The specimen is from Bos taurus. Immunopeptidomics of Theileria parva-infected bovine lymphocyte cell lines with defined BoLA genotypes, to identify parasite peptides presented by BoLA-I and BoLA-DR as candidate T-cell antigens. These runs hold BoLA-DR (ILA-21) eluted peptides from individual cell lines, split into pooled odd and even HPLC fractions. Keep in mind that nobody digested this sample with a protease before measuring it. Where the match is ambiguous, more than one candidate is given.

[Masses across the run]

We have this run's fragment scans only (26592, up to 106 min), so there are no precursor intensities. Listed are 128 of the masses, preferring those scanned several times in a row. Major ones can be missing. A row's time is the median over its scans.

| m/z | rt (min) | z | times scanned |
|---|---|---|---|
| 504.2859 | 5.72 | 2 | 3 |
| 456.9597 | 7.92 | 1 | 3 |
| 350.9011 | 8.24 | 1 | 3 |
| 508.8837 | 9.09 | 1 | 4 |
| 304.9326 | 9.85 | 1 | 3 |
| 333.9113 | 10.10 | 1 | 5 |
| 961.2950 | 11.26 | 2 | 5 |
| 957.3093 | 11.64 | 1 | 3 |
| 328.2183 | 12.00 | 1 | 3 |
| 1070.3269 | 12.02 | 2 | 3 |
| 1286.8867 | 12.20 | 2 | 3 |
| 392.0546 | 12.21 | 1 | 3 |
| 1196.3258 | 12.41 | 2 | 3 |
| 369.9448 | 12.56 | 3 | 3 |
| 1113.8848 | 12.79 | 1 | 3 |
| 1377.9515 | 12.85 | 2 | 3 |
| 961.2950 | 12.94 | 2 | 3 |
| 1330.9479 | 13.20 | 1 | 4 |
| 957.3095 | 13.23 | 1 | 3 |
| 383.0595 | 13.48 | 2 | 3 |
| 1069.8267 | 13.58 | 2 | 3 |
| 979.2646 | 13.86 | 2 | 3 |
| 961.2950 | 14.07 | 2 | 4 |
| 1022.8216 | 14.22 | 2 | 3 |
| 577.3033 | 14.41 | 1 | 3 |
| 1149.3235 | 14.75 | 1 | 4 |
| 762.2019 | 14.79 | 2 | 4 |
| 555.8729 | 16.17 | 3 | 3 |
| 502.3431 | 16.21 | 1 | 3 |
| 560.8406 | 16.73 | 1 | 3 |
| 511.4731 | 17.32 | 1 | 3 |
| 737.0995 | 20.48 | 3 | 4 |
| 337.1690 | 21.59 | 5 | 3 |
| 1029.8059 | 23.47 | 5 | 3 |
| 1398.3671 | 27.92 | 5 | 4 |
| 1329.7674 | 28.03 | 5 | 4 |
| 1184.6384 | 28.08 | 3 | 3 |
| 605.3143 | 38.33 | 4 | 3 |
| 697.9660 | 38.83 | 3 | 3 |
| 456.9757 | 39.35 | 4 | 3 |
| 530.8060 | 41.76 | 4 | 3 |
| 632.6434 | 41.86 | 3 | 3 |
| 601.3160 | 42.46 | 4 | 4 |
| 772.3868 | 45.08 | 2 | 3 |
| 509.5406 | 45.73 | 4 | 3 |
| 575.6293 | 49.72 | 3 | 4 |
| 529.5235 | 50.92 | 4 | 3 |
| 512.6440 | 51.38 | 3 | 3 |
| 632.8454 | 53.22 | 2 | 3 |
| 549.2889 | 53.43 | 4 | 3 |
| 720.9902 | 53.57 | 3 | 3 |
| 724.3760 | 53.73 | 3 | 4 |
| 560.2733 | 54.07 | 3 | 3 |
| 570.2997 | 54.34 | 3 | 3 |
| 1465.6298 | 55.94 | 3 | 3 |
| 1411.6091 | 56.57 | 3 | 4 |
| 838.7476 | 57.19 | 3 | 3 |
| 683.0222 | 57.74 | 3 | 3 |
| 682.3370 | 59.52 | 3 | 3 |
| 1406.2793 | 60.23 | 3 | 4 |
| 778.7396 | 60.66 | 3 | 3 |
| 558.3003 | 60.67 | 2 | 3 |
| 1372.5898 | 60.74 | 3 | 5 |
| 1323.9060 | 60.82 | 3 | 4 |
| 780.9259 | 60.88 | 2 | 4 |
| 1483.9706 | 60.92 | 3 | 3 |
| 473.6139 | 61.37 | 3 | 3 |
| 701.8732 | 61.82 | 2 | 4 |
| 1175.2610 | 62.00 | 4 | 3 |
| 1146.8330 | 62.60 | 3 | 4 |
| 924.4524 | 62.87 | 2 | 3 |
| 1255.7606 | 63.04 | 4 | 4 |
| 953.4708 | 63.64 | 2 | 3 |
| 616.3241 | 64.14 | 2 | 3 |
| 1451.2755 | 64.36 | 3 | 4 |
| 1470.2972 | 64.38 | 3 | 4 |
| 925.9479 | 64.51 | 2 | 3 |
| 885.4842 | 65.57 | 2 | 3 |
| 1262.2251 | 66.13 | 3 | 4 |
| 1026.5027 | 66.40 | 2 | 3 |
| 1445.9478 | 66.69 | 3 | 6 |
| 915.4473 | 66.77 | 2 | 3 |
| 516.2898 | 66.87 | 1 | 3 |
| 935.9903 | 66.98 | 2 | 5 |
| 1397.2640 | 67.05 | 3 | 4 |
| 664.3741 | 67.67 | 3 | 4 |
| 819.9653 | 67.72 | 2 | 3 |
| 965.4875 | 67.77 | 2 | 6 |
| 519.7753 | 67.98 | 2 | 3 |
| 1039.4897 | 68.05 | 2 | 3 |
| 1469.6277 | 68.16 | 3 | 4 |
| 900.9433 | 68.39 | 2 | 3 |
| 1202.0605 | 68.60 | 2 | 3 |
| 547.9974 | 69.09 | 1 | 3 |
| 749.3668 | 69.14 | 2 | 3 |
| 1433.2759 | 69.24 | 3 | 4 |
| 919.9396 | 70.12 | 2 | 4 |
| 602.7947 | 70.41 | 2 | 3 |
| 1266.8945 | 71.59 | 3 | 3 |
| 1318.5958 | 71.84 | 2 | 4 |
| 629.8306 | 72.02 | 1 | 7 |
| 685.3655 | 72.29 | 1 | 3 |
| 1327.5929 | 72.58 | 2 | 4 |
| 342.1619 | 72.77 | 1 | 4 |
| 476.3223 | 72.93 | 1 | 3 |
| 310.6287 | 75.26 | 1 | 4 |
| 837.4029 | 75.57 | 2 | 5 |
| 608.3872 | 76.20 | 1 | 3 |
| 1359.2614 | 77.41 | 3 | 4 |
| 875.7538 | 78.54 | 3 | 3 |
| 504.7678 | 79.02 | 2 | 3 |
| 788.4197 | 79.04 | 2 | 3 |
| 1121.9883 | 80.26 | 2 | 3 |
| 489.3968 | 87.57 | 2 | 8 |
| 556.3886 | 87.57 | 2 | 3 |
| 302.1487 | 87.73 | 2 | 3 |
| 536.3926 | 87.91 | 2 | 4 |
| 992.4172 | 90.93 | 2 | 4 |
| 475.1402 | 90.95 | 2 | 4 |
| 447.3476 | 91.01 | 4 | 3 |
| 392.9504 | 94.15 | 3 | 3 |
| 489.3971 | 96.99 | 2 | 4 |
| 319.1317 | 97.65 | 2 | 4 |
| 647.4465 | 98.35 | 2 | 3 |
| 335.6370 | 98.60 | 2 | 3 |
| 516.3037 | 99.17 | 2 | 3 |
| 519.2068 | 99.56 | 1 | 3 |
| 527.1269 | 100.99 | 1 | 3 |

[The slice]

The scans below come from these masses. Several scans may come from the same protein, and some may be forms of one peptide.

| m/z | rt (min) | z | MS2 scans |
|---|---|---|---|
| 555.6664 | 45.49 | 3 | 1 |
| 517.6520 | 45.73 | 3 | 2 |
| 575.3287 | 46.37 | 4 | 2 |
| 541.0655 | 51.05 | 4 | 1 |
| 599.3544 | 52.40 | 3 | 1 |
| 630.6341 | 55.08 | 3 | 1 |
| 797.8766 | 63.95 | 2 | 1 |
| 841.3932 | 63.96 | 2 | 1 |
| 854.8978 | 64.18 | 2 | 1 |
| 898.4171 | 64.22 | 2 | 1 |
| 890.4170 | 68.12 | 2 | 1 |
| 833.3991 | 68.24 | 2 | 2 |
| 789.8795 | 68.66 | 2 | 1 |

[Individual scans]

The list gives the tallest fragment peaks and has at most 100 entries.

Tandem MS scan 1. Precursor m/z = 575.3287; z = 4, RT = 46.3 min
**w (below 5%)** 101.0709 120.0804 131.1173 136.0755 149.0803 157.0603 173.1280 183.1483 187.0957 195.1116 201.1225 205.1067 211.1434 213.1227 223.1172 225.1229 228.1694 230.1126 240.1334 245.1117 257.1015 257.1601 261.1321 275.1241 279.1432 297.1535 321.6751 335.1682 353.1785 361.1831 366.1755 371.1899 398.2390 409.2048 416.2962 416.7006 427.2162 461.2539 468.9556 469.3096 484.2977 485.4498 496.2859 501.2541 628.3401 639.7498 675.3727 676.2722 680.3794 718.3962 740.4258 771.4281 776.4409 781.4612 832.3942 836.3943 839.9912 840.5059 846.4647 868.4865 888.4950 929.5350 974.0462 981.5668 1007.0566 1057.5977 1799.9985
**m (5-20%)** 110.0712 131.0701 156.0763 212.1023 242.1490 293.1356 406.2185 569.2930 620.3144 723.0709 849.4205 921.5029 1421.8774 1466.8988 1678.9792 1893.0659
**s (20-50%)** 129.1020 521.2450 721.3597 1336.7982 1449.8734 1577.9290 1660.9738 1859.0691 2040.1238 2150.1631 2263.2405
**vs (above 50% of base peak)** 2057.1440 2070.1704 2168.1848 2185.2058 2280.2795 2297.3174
What it could be:
1. IQEKLQQLKVQIQTVDIHH	confident, 99%
From: Apolipoprotein B (APOB, E1BNR0)
Fragment annotation: Q immonium = 101.0709, H immonium = 110.0712, y3 3+ = 136.0755, y1 = 156.0763, TV-CO internal = 173.1280, TV internal = 201.1225, QT-H2O internal = 212.1023, b2-NH3 = 225.1229, KV internal = 228.1694, QT internal = 230.1126, b2 = 242.1490, y2-H2O = 275.1241, y2 = 293.1356, b3-H2O = 353.1785, y6 2+ = 361.1831, DIH internal = 366.1755, b3 = 371.1899, y3 = 406.2185, y7-NH3 2+ = 416.7006, QLKV internal = 469.3096, y4 = 521.2450, y5 = 620.3144, y6 = 721.3597, b6 = 740.4258, y13-NH3 2+ = 771.4281, y7-NH3 = 832.3942, b14 2+ = 839.9912, y7 = 849.4205, b7 = 868.4865, b8 = 981.5668, b11 = 1336.7982, a12 = 1421.8774, b12 = 1449.8734, b13 = 1577.9290, b14-H2O = 1660.9738, b14 = 1678.9792, y15 = 1799.9985, b16 = 1893.0659, y17-NH3 = 2040.1238, y17 = 2057.1440, y18-NH3 = 2168.1848, y18 = 2185.2058

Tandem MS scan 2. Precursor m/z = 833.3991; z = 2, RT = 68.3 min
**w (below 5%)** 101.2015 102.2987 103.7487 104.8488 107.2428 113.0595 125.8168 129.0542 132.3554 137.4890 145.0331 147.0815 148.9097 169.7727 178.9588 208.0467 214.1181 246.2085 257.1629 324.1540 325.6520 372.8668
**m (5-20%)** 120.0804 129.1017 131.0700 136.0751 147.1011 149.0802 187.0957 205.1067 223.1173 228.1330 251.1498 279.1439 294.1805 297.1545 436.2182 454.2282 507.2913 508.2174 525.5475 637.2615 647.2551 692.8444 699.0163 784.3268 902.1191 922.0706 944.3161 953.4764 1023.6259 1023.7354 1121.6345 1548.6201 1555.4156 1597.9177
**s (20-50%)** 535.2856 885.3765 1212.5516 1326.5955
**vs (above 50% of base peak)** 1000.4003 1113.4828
What it could be:
1. EPINVIDTFEMRDS	probable, 90%
From: Apolipoprotein B (APOB, E1BNR0)
Fragment annotation: F immonium = 120.0804, NV internal = 214.1181, IN internal = 228.1330, b4-H2O = 436.2182, b4 = 454.2282, y4 = 508.2174, b5-H2O = 535.2856, y5 = 637.2615, y6 = 784.3268, y7 = 885.3765, y8 = 1000.4003, y9 = 1113.4828, y10 = 1212.5516, y11 = 1326.5955

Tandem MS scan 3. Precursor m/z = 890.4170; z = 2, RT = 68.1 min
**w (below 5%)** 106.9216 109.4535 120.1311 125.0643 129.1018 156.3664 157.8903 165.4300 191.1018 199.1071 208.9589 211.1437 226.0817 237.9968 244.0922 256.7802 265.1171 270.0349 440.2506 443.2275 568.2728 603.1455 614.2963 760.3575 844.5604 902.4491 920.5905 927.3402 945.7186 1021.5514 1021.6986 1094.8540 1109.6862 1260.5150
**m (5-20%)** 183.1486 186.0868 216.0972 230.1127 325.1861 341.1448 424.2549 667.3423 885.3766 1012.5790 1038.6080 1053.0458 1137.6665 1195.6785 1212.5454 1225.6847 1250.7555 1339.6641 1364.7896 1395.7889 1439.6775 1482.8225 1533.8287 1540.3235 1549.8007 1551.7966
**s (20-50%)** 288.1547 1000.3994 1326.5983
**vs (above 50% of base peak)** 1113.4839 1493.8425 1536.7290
Compared with scan 2, this peptide measures about 114.04 Da heavier. Shared peaks include scan 2's y7, y8, y9, y10 and y11. Moved by the same mass: scan 2's b4 to 568.2728 (b5 here).
What it could be:
1. NEPINVIDTFEMRDS	confident, 99%
From: Apolipoprotein B (APOB, E1BNR0)
Fragment annotation: PI-CO internal = 183.1486, PI internal = 211.1437, a2 = 216.0972, b2-H2O = 226.0817, b2 = 244.0922, PIN internal = 325.1861, b3 = 341.1448, PINV internal = 424.2549, b5 = 568.2728, b6 = 667.3423, y13-NH3 2+ = 760.3575, y7 = 885.3766, y8 = 1000.3994, y9 = 1113.4839, y10 = 1212.5454, y11 = 1326.5983, y12 = 1439.6775, y13 = 1536.7290

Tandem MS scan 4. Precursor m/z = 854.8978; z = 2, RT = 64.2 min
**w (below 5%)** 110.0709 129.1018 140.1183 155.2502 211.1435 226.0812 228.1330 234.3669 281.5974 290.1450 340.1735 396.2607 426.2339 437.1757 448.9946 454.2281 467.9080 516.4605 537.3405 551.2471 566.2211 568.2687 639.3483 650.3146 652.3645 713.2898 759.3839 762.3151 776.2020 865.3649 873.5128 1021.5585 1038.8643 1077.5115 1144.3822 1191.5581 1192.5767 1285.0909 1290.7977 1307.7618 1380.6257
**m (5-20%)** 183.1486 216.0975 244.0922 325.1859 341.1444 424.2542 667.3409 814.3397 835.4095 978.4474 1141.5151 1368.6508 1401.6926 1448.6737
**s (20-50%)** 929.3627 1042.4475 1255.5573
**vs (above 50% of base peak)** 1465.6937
Against scan 3, this peptide measures about 71.04 Da lighter. Recurring here: that scan's b2, b3, b5 and b6. Shifted by that mass: scan 3's y7 to 814.3397 (y6 here), y8 to 929.3627 (y7 here), y9 to 1042.4475 (y8 here), y10 to 1141.5151 (y9 here), y11 to 1255.5573 (y10 here).
What it could be:
1. NEPINVIDTFEM[+15.9949]RD	confident, 99%
From: Apolipoprotein B (APOB, E1BNR0)
Fragment annotation: PI-CO internal = 183.1486, PI internal = 211.1435, a2 = 216.0975, b2-H2O = 226.0812, IN internal = 228.1330, b2 = 244.0922, y2 = 290.1450, PIN internal = 325.1859, b3 = 341.1444, PINV internal = 424.2542, a4 = 426.2339, y3 = 437.1757, b4 = 454.2281, PINVI internal = 537.3405, b5-NH3 = 551.2471, y4 = 566.2211, b5 = 568.2687, a6 = 639.3483, b6-NH3 = 650.3146, PINVID internal = 652.3645, b6 = 667.3409, y5 = 713.2898, y6 = 814.3397, y7-CH4SO = 865.3649, y7 = 929.3627, y8-CH4SO = 978.4474, y8 = 1042.4475, y9-CH4SO = 1077.5115, y9 = 1141.5151, y10-CH4SO = 1191.5581, y10 = 1255.5573, y11 = 1368.6508, y12-CH4SO = 1401.6926, y12-NH3 = 1448.6737, y12 = 1465.6937

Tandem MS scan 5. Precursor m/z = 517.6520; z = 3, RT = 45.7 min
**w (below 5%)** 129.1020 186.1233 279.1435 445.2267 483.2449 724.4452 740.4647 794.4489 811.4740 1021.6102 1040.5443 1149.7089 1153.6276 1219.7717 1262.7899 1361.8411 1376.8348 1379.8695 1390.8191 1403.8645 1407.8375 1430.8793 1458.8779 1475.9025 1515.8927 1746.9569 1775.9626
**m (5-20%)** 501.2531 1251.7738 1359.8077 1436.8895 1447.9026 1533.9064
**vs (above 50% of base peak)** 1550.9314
What it could be:
1. NGKLRLEPLKLNVG	confident, 99%
From: Apolipoprotein B (APOB, E1BNR0)
Fragment annotation: y7 = 740.4647, b7-NH3 = 794.4489, b7 = 811.4740, b9 = 1021.6102, b10 = 1149.7089, y11 = 1251.7738, b11 = 1262.7899, b12-NH3 = 1359.8077, b12 = 1376.8348, y12 = 1379.8695, y13 = 1436.8895, a13 = 1447.9026, b13-NH3 = 1458.8779, b13 = 1475.9025, precursor = 1550.9314

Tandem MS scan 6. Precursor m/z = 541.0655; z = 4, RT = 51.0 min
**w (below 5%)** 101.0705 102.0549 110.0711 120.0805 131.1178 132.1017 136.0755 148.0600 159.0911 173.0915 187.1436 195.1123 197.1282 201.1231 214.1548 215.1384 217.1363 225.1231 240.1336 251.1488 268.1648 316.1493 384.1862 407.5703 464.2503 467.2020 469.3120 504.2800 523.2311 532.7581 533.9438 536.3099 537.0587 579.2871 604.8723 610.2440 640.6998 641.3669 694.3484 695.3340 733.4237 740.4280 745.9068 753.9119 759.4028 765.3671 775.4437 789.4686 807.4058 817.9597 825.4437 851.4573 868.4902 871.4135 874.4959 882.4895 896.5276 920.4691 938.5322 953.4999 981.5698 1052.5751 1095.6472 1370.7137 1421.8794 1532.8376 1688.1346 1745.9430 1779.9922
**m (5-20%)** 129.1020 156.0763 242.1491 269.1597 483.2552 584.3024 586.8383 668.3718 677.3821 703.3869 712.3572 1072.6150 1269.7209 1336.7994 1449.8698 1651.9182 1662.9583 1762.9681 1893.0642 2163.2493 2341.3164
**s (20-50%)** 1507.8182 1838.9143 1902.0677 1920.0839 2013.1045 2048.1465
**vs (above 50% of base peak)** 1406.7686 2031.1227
Compared with scan 1, this peptide measures about 137.05 Da lighter. The peaks in common include scan 1's b2, b6, b7, b8, b11, b12, b16 and y1. Shifted by that mass: scan 1's y3 to 269.1597 (y2 here), y4 to 384.1862 (y3 here), y5 to 483.2552 (y4 here), y6 to 584.3024 (y5 here), y7 to 712.3572 (y6 here).
What it could be:
1. IQEKLQQLKVQIQTVDIH	confident, 99%
From: Apolipoprotein B (APOB, E1BNR0)
Fragment annotation: Q immonium = 101.0705, E immonium = 102.0549, H immonium = 110.0711, y1 = 156.0763, TV internal = 201.1231, a2 = 214.1548, b2-NH3 = 225.1231, b2 = 242.1491, y2-H2O = 251.1488, y2 = 269.1597, TVD internal = 316.1493, y3 = 384.1862, QLKV internal = 469.3120, y4 = 483.2552, y5 = 584.3024, b10 2+ = 604.8723, y16 3+ = 640.6998, y6-H2O = 694.3484, y6-NH3 = 695.3340, y6 = 712.3572, b6 = 740.4280, y13 2+ = 775.4437, b13 2+ = 789.4686, y7 = 825.4437, b7-NH3 = 851.4573, b7 = 868.4902, b16-NH3 2+ = 938.5322, y8 = 953.4999, b8 = 981.5698, y9 = 1052.5751, b11 = 1336.7994, a12 = 1421.8794, b12 = 1449.8698, y13-NH3 = 1532.8376, y14 = 1662.9583, b16 = 1893.0642, y16-H2O = 1902.0677, y16 = 1920.0839, y17-NH3 = 2031.1227, y17 = 2048.1465

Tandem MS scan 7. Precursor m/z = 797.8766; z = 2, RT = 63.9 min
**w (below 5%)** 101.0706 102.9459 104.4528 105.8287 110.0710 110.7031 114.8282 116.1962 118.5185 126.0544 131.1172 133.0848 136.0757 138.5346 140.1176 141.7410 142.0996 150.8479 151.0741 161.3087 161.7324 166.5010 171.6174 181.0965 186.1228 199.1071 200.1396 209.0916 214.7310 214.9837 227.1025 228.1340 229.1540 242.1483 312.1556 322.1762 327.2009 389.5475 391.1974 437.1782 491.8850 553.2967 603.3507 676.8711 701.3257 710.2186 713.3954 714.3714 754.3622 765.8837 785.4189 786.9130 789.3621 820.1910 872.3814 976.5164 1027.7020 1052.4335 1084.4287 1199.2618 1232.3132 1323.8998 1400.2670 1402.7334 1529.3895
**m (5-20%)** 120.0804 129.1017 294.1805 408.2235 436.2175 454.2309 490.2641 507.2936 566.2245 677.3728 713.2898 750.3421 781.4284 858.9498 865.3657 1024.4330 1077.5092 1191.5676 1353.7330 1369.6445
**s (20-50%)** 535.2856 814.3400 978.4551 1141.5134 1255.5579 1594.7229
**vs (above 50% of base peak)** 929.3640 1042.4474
Compared with scan 4, this peptide measures about 114.04 Da lighter. Recurring here: that scan's y3, y4, y5, y6, y7, y8, y9 and y10. Shifted by that mass: scan 4's b3 to 227.1025 (b2 here), b5 to 454.2309 (b4 here), b6 to 553.2967 (b5 here).
What it could be:
1. EPINVIDTFEM[+15.9949]RD	confident, 99%
From: Apolipoprotein B (APOB, E1BNR0)
Fragment annotation: F immonium = 120.0804, a2 = 199.1071, IN-CO internal = 200.1396, b2-H2O = 209.0916, b2 = 227.1025, IN internal = 228.1340, b3-H2O = 322.1762, INV internal = 327.2009, b4-H2O = 436.2175, y3 = 437.1782, b4 = 454.2309, b5-H2O = 535.2856, b5 = 553.2967, y4 = 566.2245, y5 = 713.2898, y6-CH4SO = 750.3421, precursor-NH3 2+ = 789.3621, y6 = 814.3400, y7-CH4SO = 865.3657, y7 = 929.3640, y8-CH4SO = 978.4551, y8-H2O = 1024.4330, y8 = 1042.4474, y9 = 1141.5134, y10-CH4SO = 1191.5676, y10 = 1255.5579

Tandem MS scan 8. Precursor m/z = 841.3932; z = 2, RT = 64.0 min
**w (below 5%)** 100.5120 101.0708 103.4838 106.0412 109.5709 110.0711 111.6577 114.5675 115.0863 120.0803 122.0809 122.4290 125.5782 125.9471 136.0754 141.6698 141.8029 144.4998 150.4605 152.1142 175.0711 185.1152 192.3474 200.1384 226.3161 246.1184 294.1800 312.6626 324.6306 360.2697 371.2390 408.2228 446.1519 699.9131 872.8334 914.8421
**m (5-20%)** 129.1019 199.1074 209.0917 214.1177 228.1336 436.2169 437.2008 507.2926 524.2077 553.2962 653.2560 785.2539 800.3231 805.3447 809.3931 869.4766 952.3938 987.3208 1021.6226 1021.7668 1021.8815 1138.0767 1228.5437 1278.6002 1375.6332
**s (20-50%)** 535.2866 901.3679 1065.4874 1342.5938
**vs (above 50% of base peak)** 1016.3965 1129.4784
Against scan 2, this peptide measures about 15.99 Da heavier. Moved by the same mass: that scan's y4 to 524.2077, y5 to 653.2560, y6 to 800.3231, y7 to 901.3679, y8 to 1016.3965.
What it could be:
1. EPINVIDTFEM[+15.9949]RDS	confident, 99%
From: Apolipoprotein B (APOB, E1BNR0)
Fragment annotation: F immonium = 120.0803, a2 = 199.1074, IN-CO internal = 200.1384, b2-H2O = 209.0917, NV internal = 214.1177, IN internal = 228.1336, b4-H2O = 436.2169, b4-NH3 = 437.2008, y4 = 524.2077, b5-H2O = 535.2866, b5 = 553.2962, y5 = 653.2560, y6 = 800.3231, precursor-CH4SO 2+ = 809.3931, y7 = 901.3679, y8-CH4SO = 952.3938, y8 = 1016.3965, y9-CH4SO = 1065.4874, y9 = 1129.4784, y10 = 1228.5437, y11-CH4SO = 1278.6002, y11 = 1342.5938

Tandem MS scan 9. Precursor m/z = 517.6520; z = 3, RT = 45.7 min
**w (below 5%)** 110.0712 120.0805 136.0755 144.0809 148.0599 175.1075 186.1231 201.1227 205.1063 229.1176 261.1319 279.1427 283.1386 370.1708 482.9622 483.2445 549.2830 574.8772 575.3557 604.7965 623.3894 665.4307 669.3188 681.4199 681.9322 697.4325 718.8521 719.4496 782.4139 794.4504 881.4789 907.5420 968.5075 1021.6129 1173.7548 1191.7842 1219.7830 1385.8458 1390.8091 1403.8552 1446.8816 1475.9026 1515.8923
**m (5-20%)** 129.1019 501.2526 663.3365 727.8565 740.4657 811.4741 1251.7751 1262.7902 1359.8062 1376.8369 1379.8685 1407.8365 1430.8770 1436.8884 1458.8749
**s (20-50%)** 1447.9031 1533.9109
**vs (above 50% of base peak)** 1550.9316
Same precursor as scan 5 and at about the same time. Recurring here: that scan's b9, b11, b12, b13, y7, y11, y12 and y13.
What it could be:
1. NGKLRLEPLKLNVG	confident, 99%
From: Apolipoprotein B (APOB, E1BNR0)
Fragment annotation: y2 = 175.1075, b3-NH3 = 283.1386, b10 2+ = 575.3557, b11-NH3 2+ = 623.3894, PLKLNV internal = 665.4307, y12-NH3 2+ = 681.9322, y7 = 740.4657, b7-NH3 = 794.4504, b7 = 811.4741, b9 = 1021.6129, y11 = 1251.7751, b11 = 1262.7902, b12-NH3 = 1359.8062, b12 = 1376.8369, y12 = 1379.8685, y13 = 1436.8884, a13 = 1447.9031, b13-NH3 = 1458.8749, b13 = 1475.9026, precursor = 1550.9316
Probably mixed in: VEDLESVGKGAVHDV, 3+, precursor 518.60. Ions: b2 = 229.1176, y3 = 370.1708, y8 = 782.4139, y9 = 881.4789, y10 = 968.5075

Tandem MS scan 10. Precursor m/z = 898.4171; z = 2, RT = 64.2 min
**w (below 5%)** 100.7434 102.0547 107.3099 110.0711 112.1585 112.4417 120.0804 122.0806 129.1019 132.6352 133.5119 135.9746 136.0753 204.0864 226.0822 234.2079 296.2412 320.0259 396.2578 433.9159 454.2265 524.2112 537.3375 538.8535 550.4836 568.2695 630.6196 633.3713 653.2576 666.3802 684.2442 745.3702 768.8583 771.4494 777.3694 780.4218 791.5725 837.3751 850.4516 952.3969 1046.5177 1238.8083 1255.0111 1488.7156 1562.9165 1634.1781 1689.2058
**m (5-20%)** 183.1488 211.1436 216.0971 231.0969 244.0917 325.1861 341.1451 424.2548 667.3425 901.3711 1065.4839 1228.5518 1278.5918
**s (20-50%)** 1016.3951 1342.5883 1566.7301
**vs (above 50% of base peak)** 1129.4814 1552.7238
Relative to scan 3, the neutral mass is about 16.00 Da heavier. Recurring here: that scan's b2, b3, b5 and b6. Shifted by that mass: scan 3's y7 to 901.3711, y8 to 1016.3951, y9 to 1129.4814, y10 to 1228.5518, y11 to 1342.5883.
What it could be:
1. NEPINVIDTFEM[+15.9949]RDS	confident, 99%
From: Apolipoprotein B (APOB, E1BNR0)
Fragment annotation: E immonium = 102.0547, F immonium = 120.0804, PI-CO internal = 183.1488, PI internal = 211.1436, a2 = 216.0971, b2-H2O = 226.0822, b2 = 244.0917, PIN internal = 325.1861, b3 = 341.1451, PINV internal = 424.2548, b4 = 454.2265, y4 = 524.2112, PINVI internal = 537.3375, b5 = 568.2695, y5 = 653.2576, b6 = 667.3425, b7 = 780.4218, b14-NH3 2+ = 837.3751, y7 = 901.3711, y8-CH4SO = 952.3969, y8 = 1016.3951, y9-CH4SO = 1065.4839, y9 = 1129.4814, y10 = 1228.5518, y11-CH4SO = 1278.5918, y11 = 1342.5883, y13 = 1552.7238

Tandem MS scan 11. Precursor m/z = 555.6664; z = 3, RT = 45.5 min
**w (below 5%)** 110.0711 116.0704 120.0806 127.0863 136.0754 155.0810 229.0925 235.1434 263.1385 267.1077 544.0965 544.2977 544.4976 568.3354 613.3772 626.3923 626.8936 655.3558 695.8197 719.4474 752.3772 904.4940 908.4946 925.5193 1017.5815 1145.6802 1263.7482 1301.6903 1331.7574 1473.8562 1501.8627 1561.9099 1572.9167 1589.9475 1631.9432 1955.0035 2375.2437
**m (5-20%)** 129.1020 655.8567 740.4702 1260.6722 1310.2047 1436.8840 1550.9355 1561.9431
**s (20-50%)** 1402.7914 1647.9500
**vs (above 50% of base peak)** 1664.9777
Compared with scan 5, the neutral mass is about 114.04 Da heavier. The peaks in common include that scan's y7 and y13. Moved by the same mass: scan 5's b7 to 925.5193 (b8 here), b10 to 1263.7482 (b11 here), b13 to 1589.9475 (b14 here).
What it could be:
1. NNGKLRLEPLKLNVG	confident, 99%
From: Apolipoprotein B (APOB, E1BNR0)
Fragment annotation: b2 = 229.0925, b10 2+ = 568.3354, y11 2+ = 626.3923, y7 = 740.4702, b8-NH3 = 908.4946, b8 = 925.5193, b11 = 1263.7482, y13 = 1436.8840, b13-NH3 = 1473.8562, y14 = 1550.9355, a14 = 1561.9431, b14-NH3 = 1572.9167, b14 = 1589.9475, precursor = 1664.9777

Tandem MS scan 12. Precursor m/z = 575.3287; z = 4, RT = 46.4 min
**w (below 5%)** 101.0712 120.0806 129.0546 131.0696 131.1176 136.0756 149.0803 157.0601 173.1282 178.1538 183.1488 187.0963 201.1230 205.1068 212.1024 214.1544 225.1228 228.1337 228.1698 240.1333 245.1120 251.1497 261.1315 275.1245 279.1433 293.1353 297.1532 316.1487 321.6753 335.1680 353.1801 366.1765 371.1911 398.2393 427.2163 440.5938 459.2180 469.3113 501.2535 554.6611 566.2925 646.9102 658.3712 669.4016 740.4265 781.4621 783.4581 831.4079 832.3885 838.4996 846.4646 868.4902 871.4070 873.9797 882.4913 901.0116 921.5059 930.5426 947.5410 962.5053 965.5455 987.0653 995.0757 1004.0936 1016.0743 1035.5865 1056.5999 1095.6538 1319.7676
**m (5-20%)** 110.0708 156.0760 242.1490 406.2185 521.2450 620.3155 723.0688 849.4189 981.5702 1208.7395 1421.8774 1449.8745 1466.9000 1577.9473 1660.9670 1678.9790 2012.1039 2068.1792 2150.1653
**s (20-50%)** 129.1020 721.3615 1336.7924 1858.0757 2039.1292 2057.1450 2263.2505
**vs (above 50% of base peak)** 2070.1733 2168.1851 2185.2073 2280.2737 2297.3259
The same precursor as scan 1 and at about the same time. The peaks in common include that scan's y3, y3 3+, y4, y5, y6, y7, y17 and y18.
What it could be:
1. IQEKLQQLKVQIQTVDIHH	confident, 99%
From: Apolipoprotein B (APOB, E1BNR0)
Fragment annotation: Q immonium = 101.0712, H immonium = 110.0708, y3 3+ = 136.0756, y1 = 156.0760, TV-CO internal = 173.1282, TV internal = 201.1230, a2 = 214.1544, b2-NH3 = 225.1228, VQ internal = 228.1337, KV internal = 228.1698, b2 = 242.1490, IH internal = 251.1497, y2-H2O = 275.1245, y2 = 293.1353, TVD internal = 316.1487, b3-H2O = 353.1801, DIH internal = 366.1765, b3 = 371.1911, y3 = 406.2185, QLKV internal = 469.3113, y4 = 521.2450, y5 = 620.3155, y6 = 721.3615, b6 = 740.4265, y7-H2O = 831.4079, y7-NH3 = 832.3885, y7 = 849.4189, b7 = 868.4902, y8 = 962.5053, b8 = 981.5702, b17-NH3 2+ = 995.0757, b10 = 1208.7395, b11-NH3 = 1319.7676, b11 = 1336.7924, a12 = 1421.8774, b12 = 1449.8745, b13 = 1577.9473, b14-H2O = 1660.9670, b14 = 1678.9790, y17-H2O = 2039.1292, y17 = 2057.1450, y18-NH3 = 2168.1851, y18 = 2185.2073

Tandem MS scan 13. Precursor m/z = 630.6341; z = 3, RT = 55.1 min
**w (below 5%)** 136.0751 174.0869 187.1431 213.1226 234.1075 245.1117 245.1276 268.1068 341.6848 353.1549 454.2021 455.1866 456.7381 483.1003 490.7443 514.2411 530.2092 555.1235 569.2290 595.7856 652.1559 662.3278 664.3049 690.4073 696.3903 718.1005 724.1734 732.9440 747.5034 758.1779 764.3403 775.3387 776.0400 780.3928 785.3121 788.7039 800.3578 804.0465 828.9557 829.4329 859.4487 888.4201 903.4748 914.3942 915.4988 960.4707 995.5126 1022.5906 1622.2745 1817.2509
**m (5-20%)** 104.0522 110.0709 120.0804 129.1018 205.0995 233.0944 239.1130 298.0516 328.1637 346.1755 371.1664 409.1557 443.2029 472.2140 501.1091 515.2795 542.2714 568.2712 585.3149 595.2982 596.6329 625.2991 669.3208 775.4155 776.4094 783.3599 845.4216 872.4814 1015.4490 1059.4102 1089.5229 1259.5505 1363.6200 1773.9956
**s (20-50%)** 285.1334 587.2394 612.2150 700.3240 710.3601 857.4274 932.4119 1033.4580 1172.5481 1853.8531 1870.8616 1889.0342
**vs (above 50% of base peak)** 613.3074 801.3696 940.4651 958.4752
What it could be:
1. FHSAVAPFTMTIDTHTN	confident, 99%
From: Apolipoprotein B (APOB, E1BNR0)
Fragment annotation: M immonium = 104.0522, H immonium = 110.0709, F immonium = 120.0804, TM-CO internal = 205.0995, TM internal = 233.0944, y2 = 234.1075, TH internal = 239.1130, PF internal = 245.1276, b2 = 285.1334, PFT-H2O internal = 328.1637, PFT internal = 346.1755, y3-H2O = 353.1549, y3 = 371.1664, b4 = 443.2029, y4-H2O = 454.2021, y4-NH3 = 455.1866, y4 = 472.2140, b5 = 542.2714, y5-H2O = 569.2290, a6 = 585.3149, y5 = 587.2394, b6-H2O = 595.2982, b11 2+ = 595.7856, b6 = 613.3074, y6 = 700.3240, b7 = 710.3601, y7-H2O = 783.3599, y7 = 801.3696, a8 = 829.4329, b8 = 857.4274, y8-H2O = 914.3942, y8 = 932.4119, b9-H2O = 940.4651, b9 = 958.4752, y9-H2O = 1015.4490, y9 = 1033.4580, b10 = 1089.5229, b11-H2O = 1172.5481

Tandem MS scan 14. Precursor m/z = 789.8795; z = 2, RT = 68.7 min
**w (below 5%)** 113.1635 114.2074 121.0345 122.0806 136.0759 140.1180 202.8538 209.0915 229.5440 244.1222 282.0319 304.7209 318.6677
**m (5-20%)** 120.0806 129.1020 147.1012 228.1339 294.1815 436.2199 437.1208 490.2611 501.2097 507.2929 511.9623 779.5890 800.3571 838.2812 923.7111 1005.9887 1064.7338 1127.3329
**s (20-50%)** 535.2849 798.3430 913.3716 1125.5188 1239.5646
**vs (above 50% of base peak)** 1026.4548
Compared with scan 7, this peptide measures about 15.99 Da lighter. Moved by the same mass: that scan's y6 to 798.3430, y7 to 913.3716, y8 to 1026.4548, y9 to 1125.5188, y10 to 1239.5646.
What it could be:
1. EPINVIDTFEMRD	probable, 90%
From: Apolipoprotein B (APOB, E1BNR0)
Fragment annotation: F immonium = 120.0806, b2-H2O = 209.0915, IN internal = 228.1339, b4-H2O = 436.2199, b5-H2O = 535.2849, y6 = 798.3430, y7 = 913.3716, y8 = 1026.4548, y9 = 1125.5188, y10 = 1239.5646

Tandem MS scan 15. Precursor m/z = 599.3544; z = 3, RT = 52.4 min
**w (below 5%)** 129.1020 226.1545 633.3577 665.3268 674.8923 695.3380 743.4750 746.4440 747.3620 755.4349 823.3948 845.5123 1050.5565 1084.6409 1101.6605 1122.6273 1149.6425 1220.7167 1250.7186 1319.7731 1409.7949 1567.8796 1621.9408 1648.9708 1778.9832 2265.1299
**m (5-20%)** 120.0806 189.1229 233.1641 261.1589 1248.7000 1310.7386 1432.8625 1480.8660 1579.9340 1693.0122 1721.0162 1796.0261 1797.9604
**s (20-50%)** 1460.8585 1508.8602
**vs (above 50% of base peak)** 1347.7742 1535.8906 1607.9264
What it could be:
1. FLPKYFEKTRVVVIG	confident, 99%
From: Apolipoprotein B (APOB, E1BNR0)
Fragment annotation: F immonium = 120.0806, y2 = 189.1229, PK internal = 226.1545, a2 = 233.1641, b2 = 261.1589, PKYFE internal = 665.3268, y7 = 743.4750, b11 = 1409.7949, a12 = 1480.8660, b12 = 1508.8602, y13 = 1535.8906, a13 = 1579.9340, b13 = 1607.9264, y14 = 1648.9708, a14 = 1693.0122, b14 = 1721.0162

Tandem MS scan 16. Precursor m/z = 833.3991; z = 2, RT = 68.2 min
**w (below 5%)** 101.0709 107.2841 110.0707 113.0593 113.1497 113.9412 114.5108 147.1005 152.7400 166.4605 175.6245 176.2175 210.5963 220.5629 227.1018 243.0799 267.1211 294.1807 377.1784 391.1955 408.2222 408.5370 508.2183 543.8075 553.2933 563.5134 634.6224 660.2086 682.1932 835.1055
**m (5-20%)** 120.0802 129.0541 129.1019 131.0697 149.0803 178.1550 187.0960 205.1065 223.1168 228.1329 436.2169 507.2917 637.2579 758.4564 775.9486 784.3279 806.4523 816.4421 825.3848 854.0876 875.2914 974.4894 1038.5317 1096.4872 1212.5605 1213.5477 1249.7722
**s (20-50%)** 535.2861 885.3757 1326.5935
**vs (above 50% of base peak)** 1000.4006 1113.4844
Same precursor as scan 2 and at about the same time. The peaks in common include scan 2's y4, y5, y6, y7, y8, y9, y10 and y11.
What it could be:
1. EPINVIDTFEMRDS	probable, 90%
From: Apolipoprotein B (APOB, E1BNR0)
Fragment annotation: F immonium = 120.0802, b2 = 227.1018, IN internal = 228.1329, y3 = 377.1784, b4-H2O = 436.2169, y4 = 508.2183, b5-H2O = 535.2861, b5 = 553.2933, y5 = 637.2579, y6 = 784.3279, y7 = 885.3757, y8 = 1000.4006, y9 = 1113.4844, y10 = 1212.5605, y11 = 1326.5935

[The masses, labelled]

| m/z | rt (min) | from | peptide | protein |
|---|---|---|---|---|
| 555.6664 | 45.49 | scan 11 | NNGKLRLEPLKLNVG | APOB |
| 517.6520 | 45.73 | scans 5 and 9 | NGKLRLEPLKLNVG | APOB |
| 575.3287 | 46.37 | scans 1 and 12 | IQEKLQQLKVQIQTVDIHH | APOB |
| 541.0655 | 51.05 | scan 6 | IQEKLQQLKVQIQTVDIH | APOB |
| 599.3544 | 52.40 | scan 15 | FLPKYFEKTRVVVIG | APOB |
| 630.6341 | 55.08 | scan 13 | FHSAVAPFTMTIDTHTN | APOB |
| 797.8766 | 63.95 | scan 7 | EPINVIDTFEM[+15.9949]RD | APOB |
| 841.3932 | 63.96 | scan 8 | EPINVIDTFEM[+15.9949]RDS | APOB |
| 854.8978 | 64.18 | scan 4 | NEPINVIDTFEM[+15.9949]RD | APOB |
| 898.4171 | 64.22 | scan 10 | NEPINVIDTFEM[+15.9949]RDS | APOB |
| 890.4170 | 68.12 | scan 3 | NEPINVIDTFEMRDS | APOB |
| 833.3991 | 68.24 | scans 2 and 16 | EPINVIDTFEMRDS | APOB |
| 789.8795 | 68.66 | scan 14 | EPINVIDTFEMRD | APOB |

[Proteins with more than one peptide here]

- Scans 1, 2, 3, 4, 5, 6, 7, 8, 9, 10, 11, 12, 13, 14, 15 and 16: 10 peptides of Apolipoprotein B (APOB, E1BNR0). These scans cover residues 1807-1821, 1893-1909, 2028-2042, 2073-2087 and 2253-2271 of its 4567 residues.